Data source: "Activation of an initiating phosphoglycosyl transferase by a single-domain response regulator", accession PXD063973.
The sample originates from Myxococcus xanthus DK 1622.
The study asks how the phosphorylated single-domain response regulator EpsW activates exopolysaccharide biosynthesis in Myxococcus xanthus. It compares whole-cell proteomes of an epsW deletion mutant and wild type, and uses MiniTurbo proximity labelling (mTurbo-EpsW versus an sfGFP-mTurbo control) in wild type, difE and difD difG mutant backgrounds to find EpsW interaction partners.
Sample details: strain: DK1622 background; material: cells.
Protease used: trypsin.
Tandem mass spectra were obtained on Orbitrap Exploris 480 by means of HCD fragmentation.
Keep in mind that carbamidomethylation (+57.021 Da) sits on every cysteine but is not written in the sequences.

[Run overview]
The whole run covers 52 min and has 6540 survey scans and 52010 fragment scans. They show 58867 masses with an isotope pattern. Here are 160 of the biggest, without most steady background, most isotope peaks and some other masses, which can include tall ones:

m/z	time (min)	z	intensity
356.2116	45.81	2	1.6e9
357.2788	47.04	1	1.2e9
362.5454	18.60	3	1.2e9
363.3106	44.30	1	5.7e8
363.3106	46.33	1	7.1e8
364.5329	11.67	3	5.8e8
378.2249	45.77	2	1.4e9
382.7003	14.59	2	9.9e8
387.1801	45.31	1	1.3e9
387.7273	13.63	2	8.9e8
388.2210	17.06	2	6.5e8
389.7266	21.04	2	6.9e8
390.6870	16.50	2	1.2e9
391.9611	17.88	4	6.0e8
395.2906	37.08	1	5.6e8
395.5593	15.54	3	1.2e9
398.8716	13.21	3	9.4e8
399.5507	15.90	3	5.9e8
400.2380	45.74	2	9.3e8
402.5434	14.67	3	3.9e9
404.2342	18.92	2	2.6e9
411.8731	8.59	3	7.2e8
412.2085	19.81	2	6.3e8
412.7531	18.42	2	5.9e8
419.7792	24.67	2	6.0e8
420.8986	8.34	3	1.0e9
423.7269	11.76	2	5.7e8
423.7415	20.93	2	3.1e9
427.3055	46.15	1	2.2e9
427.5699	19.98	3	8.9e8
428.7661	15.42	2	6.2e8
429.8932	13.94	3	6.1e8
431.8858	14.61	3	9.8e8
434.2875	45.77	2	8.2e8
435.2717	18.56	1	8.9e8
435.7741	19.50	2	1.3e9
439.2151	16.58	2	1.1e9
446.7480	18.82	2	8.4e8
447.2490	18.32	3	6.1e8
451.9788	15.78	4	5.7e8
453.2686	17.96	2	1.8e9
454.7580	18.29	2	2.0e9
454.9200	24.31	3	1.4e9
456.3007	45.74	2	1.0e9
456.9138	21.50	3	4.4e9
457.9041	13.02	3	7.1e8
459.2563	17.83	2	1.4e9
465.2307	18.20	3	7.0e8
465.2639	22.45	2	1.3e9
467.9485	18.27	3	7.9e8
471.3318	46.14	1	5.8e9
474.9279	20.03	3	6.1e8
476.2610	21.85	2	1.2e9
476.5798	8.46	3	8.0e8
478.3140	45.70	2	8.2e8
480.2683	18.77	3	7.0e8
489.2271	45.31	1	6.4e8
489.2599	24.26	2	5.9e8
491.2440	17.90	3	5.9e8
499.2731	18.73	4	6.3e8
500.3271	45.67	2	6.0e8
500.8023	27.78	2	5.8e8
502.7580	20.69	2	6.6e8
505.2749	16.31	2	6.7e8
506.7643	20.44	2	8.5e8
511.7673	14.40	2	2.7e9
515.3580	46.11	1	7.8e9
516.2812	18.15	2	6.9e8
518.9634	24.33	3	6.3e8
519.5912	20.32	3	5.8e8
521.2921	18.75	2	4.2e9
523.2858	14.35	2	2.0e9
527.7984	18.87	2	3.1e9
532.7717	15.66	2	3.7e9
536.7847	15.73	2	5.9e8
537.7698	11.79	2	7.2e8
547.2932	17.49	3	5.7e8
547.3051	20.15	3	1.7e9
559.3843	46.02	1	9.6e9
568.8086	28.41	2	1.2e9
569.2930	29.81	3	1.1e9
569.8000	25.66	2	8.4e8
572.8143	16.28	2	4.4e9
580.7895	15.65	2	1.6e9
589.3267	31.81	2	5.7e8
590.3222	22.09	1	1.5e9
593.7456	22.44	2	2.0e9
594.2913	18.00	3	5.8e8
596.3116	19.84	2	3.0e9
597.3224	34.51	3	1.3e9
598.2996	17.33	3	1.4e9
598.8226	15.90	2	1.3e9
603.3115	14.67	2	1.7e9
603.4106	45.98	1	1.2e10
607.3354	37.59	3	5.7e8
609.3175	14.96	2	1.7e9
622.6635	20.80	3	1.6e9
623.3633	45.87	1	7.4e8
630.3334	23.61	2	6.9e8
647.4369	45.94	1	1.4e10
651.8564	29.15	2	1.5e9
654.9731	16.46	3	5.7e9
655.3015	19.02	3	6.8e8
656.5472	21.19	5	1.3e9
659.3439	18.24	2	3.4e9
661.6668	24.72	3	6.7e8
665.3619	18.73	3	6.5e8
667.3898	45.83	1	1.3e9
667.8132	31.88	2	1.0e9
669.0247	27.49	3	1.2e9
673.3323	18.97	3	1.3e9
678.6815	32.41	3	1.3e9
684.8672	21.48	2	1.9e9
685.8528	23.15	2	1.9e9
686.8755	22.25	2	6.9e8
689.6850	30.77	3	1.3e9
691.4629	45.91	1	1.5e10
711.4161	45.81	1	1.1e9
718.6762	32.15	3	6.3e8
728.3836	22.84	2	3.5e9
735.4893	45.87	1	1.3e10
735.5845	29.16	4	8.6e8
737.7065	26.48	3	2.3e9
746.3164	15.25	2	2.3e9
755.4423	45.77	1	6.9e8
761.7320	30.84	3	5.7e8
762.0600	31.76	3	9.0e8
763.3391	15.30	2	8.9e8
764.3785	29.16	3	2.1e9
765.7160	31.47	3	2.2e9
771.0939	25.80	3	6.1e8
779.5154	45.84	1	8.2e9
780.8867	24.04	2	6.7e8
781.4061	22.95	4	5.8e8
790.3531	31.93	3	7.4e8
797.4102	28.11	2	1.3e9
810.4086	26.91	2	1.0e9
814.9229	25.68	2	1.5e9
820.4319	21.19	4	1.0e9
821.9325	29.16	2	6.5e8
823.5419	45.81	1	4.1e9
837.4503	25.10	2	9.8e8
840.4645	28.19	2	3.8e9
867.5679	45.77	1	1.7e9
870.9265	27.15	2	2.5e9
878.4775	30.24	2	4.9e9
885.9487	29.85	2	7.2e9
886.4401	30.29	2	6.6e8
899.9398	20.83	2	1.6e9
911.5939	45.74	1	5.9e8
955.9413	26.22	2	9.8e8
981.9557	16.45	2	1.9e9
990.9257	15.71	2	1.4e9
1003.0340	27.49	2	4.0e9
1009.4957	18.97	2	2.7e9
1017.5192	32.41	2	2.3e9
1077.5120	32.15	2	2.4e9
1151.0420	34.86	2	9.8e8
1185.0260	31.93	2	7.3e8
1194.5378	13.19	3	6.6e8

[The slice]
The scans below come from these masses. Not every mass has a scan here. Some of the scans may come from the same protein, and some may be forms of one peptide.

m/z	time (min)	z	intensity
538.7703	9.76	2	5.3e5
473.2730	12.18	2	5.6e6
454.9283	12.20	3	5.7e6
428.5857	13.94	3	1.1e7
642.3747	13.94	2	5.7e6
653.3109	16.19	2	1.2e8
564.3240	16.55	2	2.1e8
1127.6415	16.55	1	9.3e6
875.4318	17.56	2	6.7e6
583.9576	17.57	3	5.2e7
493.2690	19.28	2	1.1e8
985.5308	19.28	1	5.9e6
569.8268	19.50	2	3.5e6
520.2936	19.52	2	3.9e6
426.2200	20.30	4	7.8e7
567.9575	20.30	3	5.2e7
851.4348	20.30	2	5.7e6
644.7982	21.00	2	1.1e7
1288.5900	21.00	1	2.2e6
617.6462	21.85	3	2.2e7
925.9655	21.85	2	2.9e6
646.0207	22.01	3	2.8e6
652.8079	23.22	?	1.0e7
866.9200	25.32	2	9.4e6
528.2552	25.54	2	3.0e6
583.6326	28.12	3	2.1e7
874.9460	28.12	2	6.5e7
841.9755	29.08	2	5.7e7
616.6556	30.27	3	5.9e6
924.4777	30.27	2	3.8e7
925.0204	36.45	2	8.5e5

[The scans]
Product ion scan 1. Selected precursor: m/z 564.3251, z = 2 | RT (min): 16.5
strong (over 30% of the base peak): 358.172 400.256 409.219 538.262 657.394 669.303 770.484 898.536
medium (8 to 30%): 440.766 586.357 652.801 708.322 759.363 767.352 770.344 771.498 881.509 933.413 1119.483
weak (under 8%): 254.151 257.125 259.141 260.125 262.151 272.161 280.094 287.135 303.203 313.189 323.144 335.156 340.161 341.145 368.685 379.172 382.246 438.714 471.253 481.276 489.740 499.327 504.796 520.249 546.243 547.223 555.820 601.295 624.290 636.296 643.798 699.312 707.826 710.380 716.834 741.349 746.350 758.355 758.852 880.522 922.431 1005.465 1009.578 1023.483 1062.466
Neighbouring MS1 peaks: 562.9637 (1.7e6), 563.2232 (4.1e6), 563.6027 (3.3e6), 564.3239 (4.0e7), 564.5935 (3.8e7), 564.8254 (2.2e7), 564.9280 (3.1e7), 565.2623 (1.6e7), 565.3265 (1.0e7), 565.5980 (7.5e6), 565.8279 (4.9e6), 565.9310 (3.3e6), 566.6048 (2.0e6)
Candidate: TQQIASVPVGK, 0.99
Source protein: ATP synthase subunit alpha (atpA, Q1CWT2)
Annotated peaks: 254.15 internal-PVG, 257.13 internal-QQ, 272.16 internal-IAS, 303.20 y3, 313.19 internal-QIA, 340.16 b3-H2O, 341.15 b3-NH3, 358.17 b3, 382.25 y4-H2O, 400.26 y4, 440.77 y9-H2O 2+, 471.25 b4, 499.33 y5, 504.80 y10-H2O 2+, 586.36 y6, 657.39 y7, 710.38 b7-H2O, 770.48 y8, 880.52 y9-H2O, 881.51 y9-NH3, 898.54 y9, 1009.58 y10-NH3
Probably mixed in: SATQGKGEYTMEFSR [z=3] - 260.13 b3, 262.15 y2, 409.22 y3, 538.26 y4, 669.30 y5, 759.36 b8, 922.43 b9, 933.41 y7, 1119.48 y9

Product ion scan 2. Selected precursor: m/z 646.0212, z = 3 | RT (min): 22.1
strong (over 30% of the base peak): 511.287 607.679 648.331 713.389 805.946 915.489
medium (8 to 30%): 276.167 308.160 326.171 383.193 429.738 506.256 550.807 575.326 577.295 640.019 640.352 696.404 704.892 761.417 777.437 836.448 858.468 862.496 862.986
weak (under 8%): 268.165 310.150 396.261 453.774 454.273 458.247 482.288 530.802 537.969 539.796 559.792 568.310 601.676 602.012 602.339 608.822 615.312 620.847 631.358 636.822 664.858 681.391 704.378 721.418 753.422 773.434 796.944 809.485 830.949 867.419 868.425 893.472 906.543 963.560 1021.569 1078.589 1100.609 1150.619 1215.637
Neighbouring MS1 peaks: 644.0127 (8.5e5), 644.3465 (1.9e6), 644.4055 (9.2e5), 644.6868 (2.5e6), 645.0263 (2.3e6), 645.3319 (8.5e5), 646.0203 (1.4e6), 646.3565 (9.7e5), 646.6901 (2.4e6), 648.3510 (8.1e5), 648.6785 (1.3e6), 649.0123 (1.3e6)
Candidate: DPLGKPLDGKGPIAATETR, 0.99
Source protein: ATP synthase subunit alpha (atpA, Q1CWT2)
Annotated peaks: 268.17 internal-PLG, 276.17 y2, 308.16 b3-H2O, 326.17 b3, 383.19 b4, 396.26 internal-PLGK, 429.74 y8 2+, 458.25 y9 2+, 506.26 y4, 511.29 b5, 539.80 b11 2+, 550.81 y11 2+, 568.31 internal-PLDGKG, 575.33 y17 3+, 577.30 y5, 607.68 y18 3+, 640.02 p-H2O 3+, 640.35 p-NH3 3+, 648.33 y6, 664.86 y13 2+, 704.38 y14-H2O 2+, 713.39 y14 2+, 721.42 b7, 761.42 y7, 777.44 y15 2+, 796.94 y16-H2O 2+, 805.95 y16 2+, 830.95 b17 2+, 836.45 b8, 858.47 y8, 862.50 y17 2+, 893.47 b9, 915.49 y9, 1021.57 b10, 1078.59 b11, 1100.61 y11, 1215.64 y12

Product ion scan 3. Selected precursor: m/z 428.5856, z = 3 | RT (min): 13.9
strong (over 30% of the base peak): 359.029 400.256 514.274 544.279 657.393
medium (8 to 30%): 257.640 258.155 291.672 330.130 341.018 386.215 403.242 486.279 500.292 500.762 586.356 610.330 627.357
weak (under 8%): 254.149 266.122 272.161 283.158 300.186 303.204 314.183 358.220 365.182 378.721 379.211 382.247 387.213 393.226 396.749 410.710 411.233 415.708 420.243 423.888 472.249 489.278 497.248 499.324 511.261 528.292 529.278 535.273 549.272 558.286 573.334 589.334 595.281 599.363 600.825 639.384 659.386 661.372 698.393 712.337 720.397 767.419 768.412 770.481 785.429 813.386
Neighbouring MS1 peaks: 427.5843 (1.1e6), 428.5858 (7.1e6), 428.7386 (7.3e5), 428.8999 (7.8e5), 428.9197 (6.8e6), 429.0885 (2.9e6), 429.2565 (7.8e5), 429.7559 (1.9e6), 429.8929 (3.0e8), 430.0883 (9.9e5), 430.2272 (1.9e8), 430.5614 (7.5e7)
Against scan 1, the neutral mass is about 156.10 Da heavier. Shared peaks include that scan's y3, y4, y5, y6, y7 and y8. Shifted by that mass: that scan's b3 to 514.27 (b4 here), b4 to 627.36 (b5 here).
Candidate: RTQQIASVPVGK, 0.99
Source protein: ATP synthase subunit alpha (atpA, Q1CWT2)
Annotated peaks: 254.15 internal-PVG, 257.64 b4 2+, 258.16 b2, 272.16 internal-IAS, 300.19 y9 3+, 303.20 y3, 314.18 b5 2+, 358.22 a3, 382.25 y4-H2O, 386.22 b3, 400.26 y4, 486.28 a4, 497.25 b4-NH3, 499.32 y5, 514.27 b4, 586.36 y6, 599.36 a5, 610.33 b5-NH3, 627.36 b5, 639.38 y7-H2O, 657.39 y7, 698.39 b6, 767.42 b7-H2O, 770.48 y8, 785.43 b7

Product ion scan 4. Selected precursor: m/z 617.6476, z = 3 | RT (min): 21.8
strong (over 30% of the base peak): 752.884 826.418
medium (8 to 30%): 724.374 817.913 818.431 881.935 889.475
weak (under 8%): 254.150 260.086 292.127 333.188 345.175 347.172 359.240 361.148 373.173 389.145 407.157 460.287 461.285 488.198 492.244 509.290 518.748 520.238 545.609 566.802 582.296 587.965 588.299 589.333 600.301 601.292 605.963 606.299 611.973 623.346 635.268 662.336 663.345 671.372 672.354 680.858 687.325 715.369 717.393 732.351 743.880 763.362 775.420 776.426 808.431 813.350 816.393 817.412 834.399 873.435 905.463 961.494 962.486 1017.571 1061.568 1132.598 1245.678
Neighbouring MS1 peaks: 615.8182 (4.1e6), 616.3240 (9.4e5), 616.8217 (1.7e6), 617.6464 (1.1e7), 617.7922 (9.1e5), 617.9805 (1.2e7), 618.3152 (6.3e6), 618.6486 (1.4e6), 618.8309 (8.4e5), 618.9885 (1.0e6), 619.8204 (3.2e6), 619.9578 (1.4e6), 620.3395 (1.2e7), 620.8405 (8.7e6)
Candidate: AQFGSDLDKATQETLAR, 0.99
Source protein: ATP synthase subunit alpha (atpA, Q1CWT2)
Annotated peaks: 260.09 internal-GSD, 292.13 internal-FGS, 347.17 b3, 359.24 y3, 373.17 internal-GSDL, 407.16 internal-FGSD, 460.29 y4, 509.29 y9 2+, 566.80 y10 2+, 589.33 y5, 611.97 p-NH3 3+, 623.35 y11 2+, 680.86 y12 2+, 687.33 b13-H2O 2+, 715.37 y13-H2O 2+, 717.39 y6, 724.37 y13 2+, 743.88 y14-H2O 2+, 752.88 y14 2+, 817.41 y15-H2O 2+, 817.91 y15-NH3 2+, 818.43 y7, 826.42 y15 2+, 881.94 y16-NH3 2+, 889.48 y8, 1017.57 y9, 1132.60 y10, 1245.68 y11

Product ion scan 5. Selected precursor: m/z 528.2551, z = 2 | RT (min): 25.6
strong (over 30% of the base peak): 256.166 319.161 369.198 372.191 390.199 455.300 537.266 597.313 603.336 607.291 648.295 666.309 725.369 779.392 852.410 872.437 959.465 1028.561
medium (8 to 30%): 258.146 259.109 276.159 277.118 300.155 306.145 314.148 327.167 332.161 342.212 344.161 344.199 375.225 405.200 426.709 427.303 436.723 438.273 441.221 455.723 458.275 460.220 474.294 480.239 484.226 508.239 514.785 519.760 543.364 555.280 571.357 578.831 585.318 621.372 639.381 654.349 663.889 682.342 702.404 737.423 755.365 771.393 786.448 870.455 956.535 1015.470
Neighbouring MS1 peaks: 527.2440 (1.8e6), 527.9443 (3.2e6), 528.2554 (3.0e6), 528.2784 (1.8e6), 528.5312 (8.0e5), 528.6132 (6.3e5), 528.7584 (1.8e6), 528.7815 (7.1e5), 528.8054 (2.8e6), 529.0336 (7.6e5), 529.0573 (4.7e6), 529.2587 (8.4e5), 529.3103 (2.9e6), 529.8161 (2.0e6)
Candidate: EFLEFADGK, 0.99
Source protein: ATP synthase subunit alpha (atpA, Q1CWT2)
Annotated peaks: 259.11 b2-H2O, 277.12 b2, 319.16 y3, 372.19 b3-H2O, 390.20 b3, 537.27 y5, 648.30 b5-H2O, 666.31 b5, 779.39 y7
Probably mixed in: LAALPTYPWQHER [z=3] - 256.17 b3, 441.22 y3, 852.41 y6, 1015.47 y7

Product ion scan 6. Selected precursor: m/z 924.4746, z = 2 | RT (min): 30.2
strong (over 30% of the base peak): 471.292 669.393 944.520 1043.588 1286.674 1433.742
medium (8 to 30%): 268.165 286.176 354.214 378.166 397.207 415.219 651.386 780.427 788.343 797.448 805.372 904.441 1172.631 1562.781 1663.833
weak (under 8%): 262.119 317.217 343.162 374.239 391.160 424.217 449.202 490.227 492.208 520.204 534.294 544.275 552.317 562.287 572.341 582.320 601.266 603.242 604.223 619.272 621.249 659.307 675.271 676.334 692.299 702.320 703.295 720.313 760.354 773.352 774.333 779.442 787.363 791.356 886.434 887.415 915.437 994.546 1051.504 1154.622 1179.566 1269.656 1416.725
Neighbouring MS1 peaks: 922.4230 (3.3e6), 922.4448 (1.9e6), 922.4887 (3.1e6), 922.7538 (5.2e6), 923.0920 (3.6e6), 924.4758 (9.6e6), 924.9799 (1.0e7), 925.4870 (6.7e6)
Candidate: AITEFNEVFQPTPGAKV, 0.90
Source protein: ATP synthase subunit alpha (atpA, Q1CWT2)
Annotated peaks: 262.12 internal-FN, 268.17 b3-H2O, 286.18 b3, 317.22 y3, 343.16 internal-NEV, 354.21 internal-PGAK, 374.24 y4, 378.17 internal-TEF, 391.16 internal-EFN, 397.21 b4-H2O, 415.22 b4, 424.22 internal-QPTP, 471.29 y5, 490.23 internal-FNEV, 492.21 internal-TEFN, 520.20 internal-EFNE, 534.29 a5, 544.28 b5-H2O, 552.32 internal-PTPGAK, 562.29 b5, 572.34 y6, 651.39 y7-H2O, 659.31 b6-NH3, 669.39 y7, 676.33 b6, 779.44 y8-H2O, 780.43 y8-NH3, 787.36 b7-H2O, 788.34 b7-NH3, 797.45 y8, 805.37 b7, 886.43 b8-H2O, 887.42 b8-NH3, 904.44 b8, 944.52 y9, 1043.59 y10, 1051.50 b9, 1154.62 y11-H2O, 1172.63 y11, 1179.57 b10, 1269.66 y12-NH3, 1286.67 y12, 1416.73 y13-NH3, 1433.74 y13, 1562.78 y14, 1663.83 y15

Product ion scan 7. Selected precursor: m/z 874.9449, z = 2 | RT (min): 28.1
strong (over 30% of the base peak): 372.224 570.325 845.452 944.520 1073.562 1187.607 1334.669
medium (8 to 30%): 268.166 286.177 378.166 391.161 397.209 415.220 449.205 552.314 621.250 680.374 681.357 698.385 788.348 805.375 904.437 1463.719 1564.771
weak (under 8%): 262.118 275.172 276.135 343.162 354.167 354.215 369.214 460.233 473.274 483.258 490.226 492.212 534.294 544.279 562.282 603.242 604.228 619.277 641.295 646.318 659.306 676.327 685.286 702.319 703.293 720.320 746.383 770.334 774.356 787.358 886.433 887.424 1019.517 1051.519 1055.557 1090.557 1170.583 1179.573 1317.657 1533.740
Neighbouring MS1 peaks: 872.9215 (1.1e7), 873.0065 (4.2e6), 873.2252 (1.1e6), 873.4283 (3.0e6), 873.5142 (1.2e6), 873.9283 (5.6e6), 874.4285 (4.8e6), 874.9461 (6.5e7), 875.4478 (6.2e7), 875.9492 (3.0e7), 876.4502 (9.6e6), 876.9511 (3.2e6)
Compared with scan 6, the neutral mass is about 99.06 Da lighter. The peaks in common include scan 6's b3, b4, b5, b6, b7, b8, b9 and b10. Shifted by that mass: scan 6's y4 to 275.17 (y3 here), y5 to 372.22 (y4 here), y6 to 473.27 (y5 here), y7 to 570.33 (y6 here), y8 to 698.39 (y7 here).
Candidate: AITEFNEVFQPTPGAK, 0.99
Source protein: ATP synthase subunit alpha (atpA, Q1CWT2)
Annotated peaks: 262.12 internal-FN, 268.17 b3-H2O, 275.17 y3, 276.14 internal-FQ, 286.18 b3, 343.16 internal-NEV, 354.22 y4-H2O, 372.22 y4, 378.17 internal-TEF, 391.16 internal-EFN, 397.21 b4-H2O, 415.22 b4, 473.27 y5, 492.21 internal-TEFN, 534.29 a5, 544.28 b5-H2O, 552.31 y6-H2O, 562.28 b5, 570.33 y6, 659.31 b6-NH3, 676.33 b6, 680.37 y7-H2O, 681.36 y7-NH3, 698.39 y7, 787.36 b7-H2O, 788.35 b7-NH3, 805.38 b7, 845.45 y8, 886.43 b8-H2O, 887.42 b8-NH3, 904.44 b8, 944.52 y9, 1051.52 b9, 1055.56 y10-H2O, 1073.56 y10, 1170.58 y11-NH3, 1179.57 b10, 1187.61 y11, 1317.66 y12-NH3, 1334.67 y12, 1463.72 y13, 1564.77 y14

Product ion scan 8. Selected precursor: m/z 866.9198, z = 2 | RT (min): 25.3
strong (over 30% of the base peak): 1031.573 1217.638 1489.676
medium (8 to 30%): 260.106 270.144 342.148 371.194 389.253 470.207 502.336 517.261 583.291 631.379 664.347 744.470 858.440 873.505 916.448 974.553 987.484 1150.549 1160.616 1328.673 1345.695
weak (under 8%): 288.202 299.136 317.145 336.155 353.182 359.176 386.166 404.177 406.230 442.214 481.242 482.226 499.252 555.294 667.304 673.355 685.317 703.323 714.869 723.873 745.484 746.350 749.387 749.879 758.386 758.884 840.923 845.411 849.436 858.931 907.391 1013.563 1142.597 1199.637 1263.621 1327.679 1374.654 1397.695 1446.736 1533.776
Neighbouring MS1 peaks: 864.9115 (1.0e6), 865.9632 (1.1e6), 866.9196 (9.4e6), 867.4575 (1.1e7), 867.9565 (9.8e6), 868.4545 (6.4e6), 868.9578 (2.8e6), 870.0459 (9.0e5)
Candidate: (pyro)-QVMQIYAATNRDDPK, 0.99
Source protein: ATP synthase subunit alpha (atpA, Q1CWT2)
Annotated peaks: 342.15 b3, 359.18 internal-VMQ, 442.21 a4, 470.21 b4, 555.29 a5, 583.29 b5, 746.35 b6, 845.41 y7, 916.45 y8, 987.48 y9, 1150.55 y10, 1374.65 b12, 1489.68 b13

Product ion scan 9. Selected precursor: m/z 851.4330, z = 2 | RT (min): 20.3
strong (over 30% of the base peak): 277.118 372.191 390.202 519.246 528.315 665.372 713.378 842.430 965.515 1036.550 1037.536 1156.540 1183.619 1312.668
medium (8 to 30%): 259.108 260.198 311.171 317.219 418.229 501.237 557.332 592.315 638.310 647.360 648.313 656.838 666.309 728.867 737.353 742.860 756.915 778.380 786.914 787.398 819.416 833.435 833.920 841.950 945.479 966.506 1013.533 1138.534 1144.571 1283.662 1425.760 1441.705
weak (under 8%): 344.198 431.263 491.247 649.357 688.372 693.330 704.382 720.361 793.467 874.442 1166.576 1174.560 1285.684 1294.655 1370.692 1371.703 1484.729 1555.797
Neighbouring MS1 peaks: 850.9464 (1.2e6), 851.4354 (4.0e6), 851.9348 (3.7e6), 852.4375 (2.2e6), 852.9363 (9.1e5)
Against scan 5, the neutral mass is about 646.36 Da heavier. The peaks in common include that scan's b2, b3 and b5. Shifted by that mass: that scan's y3 to 965.52 (y9 here), y5 to 1183.62 (y11 here), y7 to 1425.76 (y13 here).
Candidate: EFLEFADGKHPNVAK, 0.99
Source protein: ATP synthase subunit alpha (atpA, Q1CWT2)
Annotated peaks: 259.11 b2-H2O, 277.12 b2, 311.17 internal-PNV, 317.22 y3, 372.19 b3-H2O, 390.20 b3, 431.26 y4, 491.25 a4, 501.24 b4-H2O, 519.25 b4, 528.32 y5, 592.32 y11 2+, 656.84 y12 2+, 665.37 y6, 666.31 b5, 693.33 b12 2+, 704.38 y13-H2O 2+, 713.38 y13 2+, 737.35 b6, 742.86 b13 2+, 778.38 b14 2+, 786.91 y14 2+, 793.47 y7, 842.43 p-H2O 2+, 965.52 y9, 1036.55 y10, 1156.54 b10-H2O, 1174.56 b10, 1183.62 y11, 1294.66 y12-H2O, 1312.67 y12, 1425.76 y13, 1484.73 b13, 1555.80 y14-NH3

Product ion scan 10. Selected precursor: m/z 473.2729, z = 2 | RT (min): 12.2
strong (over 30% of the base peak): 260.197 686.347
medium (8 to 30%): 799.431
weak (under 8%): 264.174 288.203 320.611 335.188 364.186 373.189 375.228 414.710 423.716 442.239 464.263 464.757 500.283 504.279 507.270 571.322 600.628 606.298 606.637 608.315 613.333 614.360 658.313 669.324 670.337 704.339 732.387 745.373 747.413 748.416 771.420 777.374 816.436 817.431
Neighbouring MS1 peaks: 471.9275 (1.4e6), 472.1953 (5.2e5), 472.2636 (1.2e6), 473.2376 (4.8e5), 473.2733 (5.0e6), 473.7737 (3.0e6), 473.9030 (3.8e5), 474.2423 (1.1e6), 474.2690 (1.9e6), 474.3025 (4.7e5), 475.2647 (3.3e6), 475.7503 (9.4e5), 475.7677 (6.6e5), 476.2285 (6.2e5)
Candidate: RELTADIK, 0.95
Source protein: ATP synthase subunit alpha (atpA, Q1CWT2)
Annotated peaks: 260.20 y2, 375.23 y3, 464.26 p-H2O 2+, 464.76 p-NH3 2+, 500.28 b4, 571.32 b5, 669.32 b6-NH3, 686.35 b6, 771.42 y7-H2O, 799.43 b7

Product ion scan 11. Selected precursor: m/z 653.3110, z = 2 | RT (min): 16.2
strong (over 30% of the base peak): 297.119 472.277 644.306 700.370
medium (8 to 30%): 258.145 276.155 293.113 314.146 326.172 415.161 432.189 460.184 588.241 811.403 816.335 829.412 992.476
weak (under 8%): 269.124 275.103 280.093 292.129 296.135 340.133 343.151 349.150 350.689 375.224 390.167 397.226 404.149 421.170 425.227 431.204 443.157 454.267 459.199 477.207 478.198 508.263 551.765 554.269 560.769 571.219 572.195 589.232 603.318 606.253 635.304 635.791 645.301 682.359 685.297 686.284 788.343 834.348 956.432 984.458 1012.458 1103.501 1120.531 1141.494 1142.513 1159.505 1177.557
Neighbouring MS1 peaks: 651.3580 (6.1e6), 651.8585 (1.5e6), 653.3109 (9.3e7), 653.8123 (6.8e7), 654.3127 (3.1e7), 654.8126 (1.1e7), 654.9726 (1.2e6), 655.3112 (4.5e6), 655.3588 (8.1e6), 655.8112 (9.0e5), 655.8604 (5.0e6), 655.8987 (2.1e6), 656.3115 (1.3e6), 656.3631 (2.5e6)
Candidate: QGQYEPMPVEK, 0.99
Source protein: ATP synthase subunit alpha (atpA, Q1CWT2)
Annotated peaks: 258.15 y2-H2O, 275.10 internal-YE-H2O, 276.16 y2, 292.13 internal-QY, 293.11 internal-YE, 296.14 b3-H2O, 297.12 b3-NH3, 314.15 b3, 326.17 internal-PVE, 349.15 internal-GQY, 350.69 y6 2+, 375.22 y3, 390.17 internal-YEP, 421.17 internal-QYE, 454.27 y4-H2O, 459.20 b4-H2O, 460.18 b4-NH3, 472.28 y4, 477.21 b4, 551.77 y9-H2O 2+, 554.27 internal-PMPVE, 560.77 y9 2+, 588.24 b5-H2O, 603.32 y5, 606.25 b5, 644.31 p-H2O 2+, 682.36 y6-H2O, 685.30 b6-H2O, 686.28 b6-NH3, 700.37 y6, 811.40 y7-H2O, 816.34 b7-H2O, 829.41 y7, 834.35 b7, 992.48 y8, 1012.46 b9-H2O, 1103.50 y9-NH3, 1120.53 y9, 1141.49 b10-H2O, 1159.51 b10, 1177.56 y10

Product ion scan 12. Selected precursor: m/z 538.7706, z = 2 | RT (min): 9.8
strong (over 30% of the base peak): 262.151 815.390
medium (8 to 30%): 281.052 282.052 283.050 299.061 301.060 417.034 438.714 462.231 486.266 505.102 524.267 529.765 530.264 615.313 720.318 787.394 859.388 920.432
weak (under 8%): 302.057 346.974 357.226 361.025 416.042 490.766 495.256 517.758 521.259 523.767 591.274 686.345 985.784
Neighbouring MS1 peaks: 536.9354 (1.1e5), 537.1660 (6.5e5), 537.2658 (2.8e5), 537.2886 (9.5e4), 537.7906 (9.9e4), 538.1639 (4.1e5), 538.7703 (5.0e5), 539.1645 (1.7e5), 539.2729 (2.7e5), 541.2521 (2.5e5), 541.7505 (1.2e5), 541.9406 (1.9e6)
Candidate: LSREEAESR, 0.98
Source protein: Uncharacterized protein (MXAN_5611, Q1D0S3)
Annotated peaks: 262.15 y2, 357.23 b3, 438.71 y7 2+, 462.23 y4, 486.27 b4, 529.77 p-H2O 2+, 530.26 p-NH3 2+, 591.27 y5, 615.31 b5, 686.35 b6, 720.32 y6, 787.39 a7, 815.39 b7, 859.39 y7-NH3

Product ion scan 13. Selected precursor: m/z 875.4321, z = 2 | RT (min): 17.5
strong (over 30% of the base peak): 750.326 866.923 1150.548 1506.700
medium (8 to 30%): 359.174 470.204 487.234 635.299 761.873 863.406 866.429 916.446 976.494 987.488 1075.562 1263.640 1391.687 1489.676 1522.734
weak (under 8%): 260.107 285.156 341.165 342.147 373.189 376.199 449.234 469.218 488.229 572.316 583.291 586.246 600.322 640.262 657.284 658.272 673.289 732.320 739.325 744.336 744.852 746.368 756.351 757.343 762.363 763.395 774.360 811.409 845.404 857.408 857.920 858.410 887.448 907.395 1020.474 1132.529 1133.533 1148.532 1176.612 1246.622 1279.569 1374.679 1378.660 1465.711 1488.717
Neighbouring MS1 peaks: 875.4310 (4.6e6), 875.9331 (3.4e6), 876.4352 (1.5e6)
Compared with scan 8, this peptide measures about 17.02 Da heavier. Shared peaks include that scan's y7, y8, y9 and y10. Moved by the same mass: that scan's b3 to 359.17, b4 to 487.23, b5 to 600.32, b12 to 1391.69, b13 to 1506.70.
Candidate: QVMQIYAATNRDDPK, 0.99
Source protein: ATP synthase subunit alpha (atpA, Q1CWT2)
Annotated peaks: 260.11 internal-MQ, 341.17 b3-H2O, 342.15 b3-NH3, 359.17 b3, 373.19 internal-MQI, 469.22 b4-H2O, 470.20 b4-NH3, 487.23 b4, 583.29 b5-NH3, 600.32 b5, 744.85 b13-H2O 2+, 746.37 b6-NH3, 761.87 y13 2+, 763.40 b6, 811.41 y14 2+, 845.40 y7, 866.43 p-H2O 2+, 866.92 p-NH3 2+, 887.45 b8-H2O, 916.45 y8, 987.49 y9, 1132.53 y10-H2O, 1133.53 y10-NH3, 1150.55 y10, 1246.62 y11-NH3, 1263.64 y11, 1374.68 y12-NH3, 1391.69 b12, 1488.72 b13-H2O, 1489.68 b13-NH3, 1506.70 b13, 1522.73 y13

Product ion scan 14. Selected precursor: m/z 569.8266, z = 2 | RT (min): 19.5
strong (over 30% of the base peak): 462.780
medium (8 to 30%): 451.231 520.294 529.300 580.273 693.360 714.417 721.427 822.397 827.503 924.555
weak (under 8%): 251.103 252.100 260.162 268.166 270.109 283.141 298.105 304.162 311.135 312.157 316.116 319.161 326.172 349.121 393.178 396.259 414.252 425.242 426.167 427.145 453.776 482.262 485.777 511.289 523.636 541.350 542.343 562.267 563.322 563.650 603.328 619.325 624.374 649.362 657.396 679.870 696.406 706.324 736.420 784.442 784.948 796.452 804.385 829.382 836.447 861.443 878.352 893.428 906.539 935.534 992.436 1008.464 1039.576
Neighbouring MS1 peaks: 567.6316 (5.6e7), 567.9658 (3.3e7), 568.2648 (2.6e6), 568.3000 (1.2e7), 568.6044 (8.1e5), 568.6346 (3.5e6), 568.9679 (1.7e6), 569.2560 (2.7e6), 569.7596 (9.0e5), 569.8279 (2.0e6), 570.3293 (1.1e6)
Candidate: VDPLGKPLDGK, 0.99
Source protein: ATP synthase subunit alpha (atpA, Q1CWT2)
Annotated peaks: 268.17 internal-PLG, 312.16 b3, 319.16 y3, 326.17 internal-DPL, 396.26 internal-PLGK, 414.25 y8 2+, 425.24 b4, 453.78 y9-H2O 2+, 462.78 y9 2+, 482.26 b5, 511.29 y5-H2O, 520.29 y10 2+, 529.30 y5, 657.40 y6, 696.41 y7-H2O, 714.42 y7, 827.50 y8, 906.54 y9-H2O, 924.56 y9, 1039.58 y10

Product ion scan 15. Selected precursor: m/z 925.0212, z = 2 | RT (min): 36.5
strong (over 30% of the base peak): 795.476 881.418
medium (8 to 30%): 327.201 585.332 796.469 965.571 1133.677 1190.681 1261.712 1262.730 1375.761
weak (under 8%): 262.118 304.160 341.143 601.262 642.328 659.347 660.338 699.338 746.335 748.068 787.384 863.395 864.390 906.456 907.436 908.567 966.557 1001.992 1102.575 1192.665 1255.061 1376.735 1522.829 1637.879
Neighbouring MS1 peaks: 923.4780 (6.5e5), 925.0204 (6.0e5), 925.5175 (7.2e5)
Candidate: VINFNAGPAGLPLPALER, 0.99
Source protein: Phosphoserine aminotransferase (serC, Q1D2L9)
Annotated peaks: 262.12 internal-NF, 304.16 y2, 327.20 b3, 585.33 y5, 659.35 b6, 699.34 b7-NH3, 965.57 y9, 1190.68 y12, 1261.71 y13, 1375.76 y14, 1522.83 y15

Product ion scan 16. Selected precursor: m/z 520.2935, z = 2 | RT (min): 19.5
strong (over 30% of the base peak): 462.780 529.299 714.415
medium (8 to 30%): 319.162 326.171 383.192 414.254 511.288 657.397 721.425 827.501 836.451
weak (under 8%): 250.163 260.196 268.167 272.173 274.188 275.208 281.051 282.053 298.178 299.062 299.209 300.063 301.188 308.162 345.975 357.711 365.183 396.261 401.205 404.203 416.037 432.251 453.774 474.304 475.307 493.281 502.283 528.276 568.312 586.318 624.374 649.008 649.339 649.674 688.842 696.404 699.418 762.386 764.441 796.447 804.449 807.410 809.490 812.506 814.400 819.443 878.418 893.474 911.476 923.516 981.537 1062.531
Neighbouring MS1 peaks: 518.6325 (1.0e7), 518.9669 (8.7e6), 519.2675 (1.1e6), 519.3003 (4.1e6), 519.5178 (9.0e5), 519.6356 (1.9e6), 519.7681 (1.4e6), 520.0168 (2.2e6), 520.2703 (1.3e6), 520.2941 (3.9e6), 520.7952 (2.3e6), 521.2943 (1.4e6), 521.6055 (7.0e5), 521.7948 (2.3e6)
Relative to scan 14, this peptide measures about 99.07 Da lighter. The two peak together, so the shorter may have broken off the longer in the ion source. Recurring here: that scan's y3, y5, y6, y7, y8, y8 2+ and y9 2+. Moved by the same mass: that scan's b4 to 326.17 (b3 here), b5 to 383.19 (b4 here).
Candidate: DPLGKPLDGK, 0.99
Source protein: ATP synthase subunit alpha (atpA, Q1CWT2)
Annotated peaks: 268.17 internal-PLG, 298.18 a3, 299.21 internal-LGK, 308.16 b3-H2O, 319.16 y3, 326.17 b3, 357.71 y7 2+, 365.18 b4-H2O, 383.19 b4, 396.26 internal-PLGK, 414.25 y8 2+, 432.25 y4, 453.77 y9-H2O 2+, 462.78 y9 2+, 493.28 b5-H2O, 511.29 b5, 529.30 y5, 657.40 y6, 696.40 y7-H2O, 714.42 y7, 721.43 b7, 809.49 y8-H2O, 827.50 y8, 836.45 b8, 893.47 b9

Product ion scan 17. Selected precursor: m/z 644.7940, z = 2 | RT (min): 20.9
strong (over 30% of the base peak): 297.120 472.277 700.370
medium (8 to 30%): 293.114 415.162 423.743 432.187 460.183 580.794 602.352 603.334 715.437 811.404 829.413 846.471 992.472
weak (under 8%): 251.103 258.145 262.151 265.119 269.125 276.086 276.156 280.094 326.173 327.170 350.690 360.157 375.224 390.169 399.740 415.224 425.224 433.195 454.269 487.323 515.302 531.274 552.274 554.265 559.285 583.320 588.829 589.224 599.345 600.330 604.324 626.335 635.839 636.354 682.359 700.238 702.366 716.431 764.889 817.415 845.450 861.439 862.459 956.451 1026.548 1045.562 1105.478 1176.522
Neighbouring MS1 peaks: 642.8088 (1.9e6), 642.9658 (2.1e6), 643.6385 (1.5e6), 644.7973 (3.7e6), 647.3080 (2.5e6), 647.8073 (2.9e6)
Against scan 11, this peptide measures about 17.03 Da lighter. Recurring here: scan 11's y2, y3, y4, y6, y6 2+, y7 and y8. Shifted by that mass: scan 11's b3 to 297.12, b4 to 460.18, b5 to 589.22.
Candidate: (pyro)-QGQYEPMPVEK, 0.90
Source protein: ATP synthase subunit alpha (atpA, Q1CWT2)
Annotated peaks: 258.15 y2-H2O, 265.12 internal-YE-CO, 269.13 a3, 276.16 y2, 280.09 b3-NH3, 293.11 internal-YE, 297.12 b3, 326.17 internal-PVE, 350.69 y6 2+, 375.22 y3, 390.17 internal-YEP, 425.22 internal-PMPV, 432.19 a4, 454.27 y4-H2O, 460.18 b4, 472.28 y4, 554.27 internal-PMPVE, 589.22 b5, 682.36 y6-H2O, 700.37 y6, 811.40 y7-H2O, 829.41 y7, 992.47 y8

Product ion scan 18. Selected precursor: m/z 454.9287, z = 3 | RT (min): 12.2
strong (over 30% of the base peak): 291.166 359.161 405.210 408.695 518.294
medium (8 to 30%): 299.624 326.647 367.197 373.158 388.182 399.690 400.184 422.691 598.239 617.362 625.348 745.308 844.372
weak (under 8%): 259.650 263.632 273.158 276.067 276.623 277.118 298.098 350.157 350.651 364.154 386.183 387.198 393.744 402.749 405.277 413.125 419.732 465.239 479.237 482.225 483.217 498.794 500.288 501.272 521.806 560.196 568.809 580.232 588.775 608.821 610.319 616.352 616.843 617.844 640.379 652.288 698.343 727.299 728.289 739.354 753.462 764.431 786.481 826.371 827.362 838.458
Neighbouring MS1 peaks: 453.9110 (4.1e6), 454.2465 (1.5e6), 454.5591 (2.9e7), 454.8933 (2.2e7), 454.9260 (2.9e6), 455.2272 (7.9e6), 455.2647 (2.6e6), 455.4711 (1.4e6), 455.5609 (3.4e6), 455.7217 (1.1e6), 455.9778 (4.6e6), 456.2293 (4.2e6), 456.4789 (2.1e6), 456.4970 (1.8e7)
Candidate: IIREQIKDYGK, 0.90
Source protein: ATP synthase subunit alpha (atpA, Q1CWT2)
Annotated peaks: 367.20 y3, 482.23 y4, 498.79 b8 2+, 568.81 y9 2+, 610.32 y5, 625.35 y10 2+, 640.38 b5, 753.46 b6
Probably mixed in: GKHCDFVINSGK [z=3] - 291.17 y3, 405.21 y4, 483.22 b4, 518.29 y5, 598.24 b5, 617.36 y6, 745.31 b6, 764.43 y7, 844.37 b7

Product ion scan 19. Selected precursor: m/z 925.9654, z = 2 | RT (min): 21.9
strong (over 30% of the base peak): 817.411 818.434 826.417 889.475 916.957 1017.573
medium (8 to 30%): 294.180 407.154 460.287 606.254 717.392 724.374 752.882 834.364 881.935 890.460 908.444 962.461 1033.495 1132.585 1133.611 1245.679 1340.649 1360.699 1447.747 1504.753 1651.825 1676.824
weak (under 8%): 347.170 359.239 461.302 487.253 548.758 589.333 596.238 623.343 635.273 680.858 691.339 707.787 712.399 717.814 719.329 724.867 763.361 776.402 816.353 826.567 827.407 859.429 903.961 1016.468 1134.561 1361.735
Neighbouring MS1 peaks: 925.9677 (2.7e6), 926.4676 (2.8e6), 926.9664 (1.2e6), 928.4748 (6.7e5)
Same neutral mass as scan 4, at another charge and at about the same time. Shared peaks include that scan's y9, y10, y11, y11 2+, y12 2+, y13 2+, y14 2+ and y15 2+.
Candidate: AQFGSDLDKATQETLAR, 0.99
Source protein: ATP synthase subunit alpha (atpA, Q1CWT2)
Annotated peaks: 347.17 b3, 359.24 y3, 407.15 internal-FGSD, 460.29 y4, 589.33 y5, 606.25 b6, 623.34 y11 2+, 680.86 y12 2+, 691.34 a7, 717.39 y6, 719.33 b7, 724.37 y13 2+, 752.88 y14 2+, 816.35 b8-H2O, 817.41 y15-H2O 2+, 818.43 y7, 826.42 y15 2+, 834.36 b8, 881.94 y16-NH3 2+, 889.48 y8, 890.46 y16 2+, 916.96 p-H2O 2+, 962.46 b9, 1016.47 b10-NH3, 1017.57 y9, 1033.50 b10, 1132.59 y10, 1134.56 b11, 1245.68 y11, 1360.70 y12, 1447.75 y13, 1504.75 y14, 1651.83 y15, 1676.82 b16

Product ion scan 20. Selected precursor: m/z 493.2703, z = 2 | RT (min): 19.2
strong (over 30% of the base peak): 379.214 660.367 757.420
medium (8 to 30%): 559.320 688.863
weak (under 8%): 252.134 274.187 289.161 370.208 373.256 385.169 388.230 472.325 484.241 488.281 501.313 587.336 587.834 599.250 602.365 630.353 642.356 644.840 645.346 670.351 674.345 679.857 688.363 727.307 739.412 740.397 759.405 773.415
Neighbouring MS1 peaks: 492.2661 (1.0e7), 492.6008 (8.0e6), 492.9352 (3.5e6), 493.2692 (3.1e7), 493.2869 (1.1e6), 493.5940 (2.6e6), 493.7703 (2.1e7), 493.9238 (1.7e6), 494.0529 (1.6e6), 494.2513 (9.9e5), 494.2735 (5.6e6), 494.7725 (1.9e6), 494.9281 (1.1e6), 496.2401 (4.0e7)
Candidate: DIPTADVVR, 0.99
Source protein: ATP synthase subunit alpha (atpA, Q1CWT2)
Annotated peaks: 274.19 y2, 370.21 y7-H2O 2+, 373.26 y3, 379.21 y7 2+, 385.17 internal-PTAD, 484.24 internal-PTADV, 488.28 y4, 559.32 y5, 642.36 y6-H2O, 660.37 y6, 739.41 y7-H2O, 740.40 y7-NH3, 757.42 y7

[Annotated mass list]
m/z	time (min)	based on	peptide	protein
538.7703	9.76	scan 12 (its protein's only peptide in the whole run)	LSREEAESR	Uncharacterized protein (Q1D0S3) (rests on one peptide)
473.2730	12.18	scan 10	RELTADIK	atpA
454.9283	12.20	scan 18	IIREQIKDYGK	atpA
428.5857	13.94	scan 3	RTQQIASVPVGK	atpA
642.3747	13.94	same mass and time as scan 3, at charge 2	RTQQIASVPVGK	atpA
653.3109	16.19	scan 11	QGQYEPMPVEK	atpA
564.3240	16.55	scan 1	TQQIASVPVGK	atpA
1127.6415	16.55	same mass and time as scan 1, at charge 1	TQQIASVPVGK	atpA
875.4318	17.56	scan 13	QVMQIYAATNRDDPK	atpA
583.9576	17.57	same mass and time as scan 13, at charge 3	QVMQIYAATNRDDPK	atpA
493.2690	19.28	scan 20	DIPTADVVR	atpA
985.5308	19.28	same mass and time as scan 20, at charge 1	DIPTADVVR	atpA
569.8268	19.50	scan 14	VDPLGKPLDGK	atpA
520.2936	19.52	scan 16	DPLGKPLDGK	atpA
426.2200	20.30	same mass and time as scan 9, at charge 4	EFLEFADGKHPNVAK	atpA
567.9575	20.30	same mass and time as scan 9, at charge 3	EFLEFADGKHPNVAK	atpA
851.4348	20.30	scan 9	EFLEFADGKHPNVAK	atpA
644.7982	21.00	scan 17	(pyro)-QGQYEPMPVEK	atpA
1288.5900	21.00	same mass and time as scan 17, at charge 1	(pyro)-QGQYEPMPVEK	atpA
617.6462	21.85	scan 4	AQFGSDLDKATQETLAR	atpA
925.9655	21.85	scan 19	AQFGSDLDKATQETLAR	atpA
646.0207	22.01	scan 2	DPLGKPLDGKGPIAATETR	atpA
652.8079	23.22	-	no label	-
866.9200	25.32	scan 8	(pyro)-QVMQIYAATNRDDPK	atpA
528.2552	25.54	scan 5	EFLEFADGK	atpA
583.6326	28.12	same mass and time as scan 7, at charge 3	AITEFNEVFQPTPGAK	atpA
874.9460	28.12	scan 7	AITEFNEVFQPTPGAK	atpA
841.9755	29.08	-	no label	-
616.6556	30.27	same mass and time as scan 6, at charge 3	AITEFNEVFQPTPGAKV	atpA
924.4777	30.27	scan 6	AITEFNEVFQPTPGAKV	atpA
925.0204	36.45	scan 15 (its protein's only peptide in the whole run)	VINFNAGPAGLPLPALER	serC (rests on one peptide)

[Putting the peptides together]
- Scans 1, 2, 3, 4, 5, 6, 7, 8, 9, 10, 11, 13, 14, 16, 17, 18, 19 and 20: 15 peptides of ATP synthase subunit alpha (atpA, Q1CWT2). These scans cover residues 11-21, 90-101, 108-127, 396-412, 422-447, 454-462, 466-480, 486-493 and 499-515 of its 515 residues.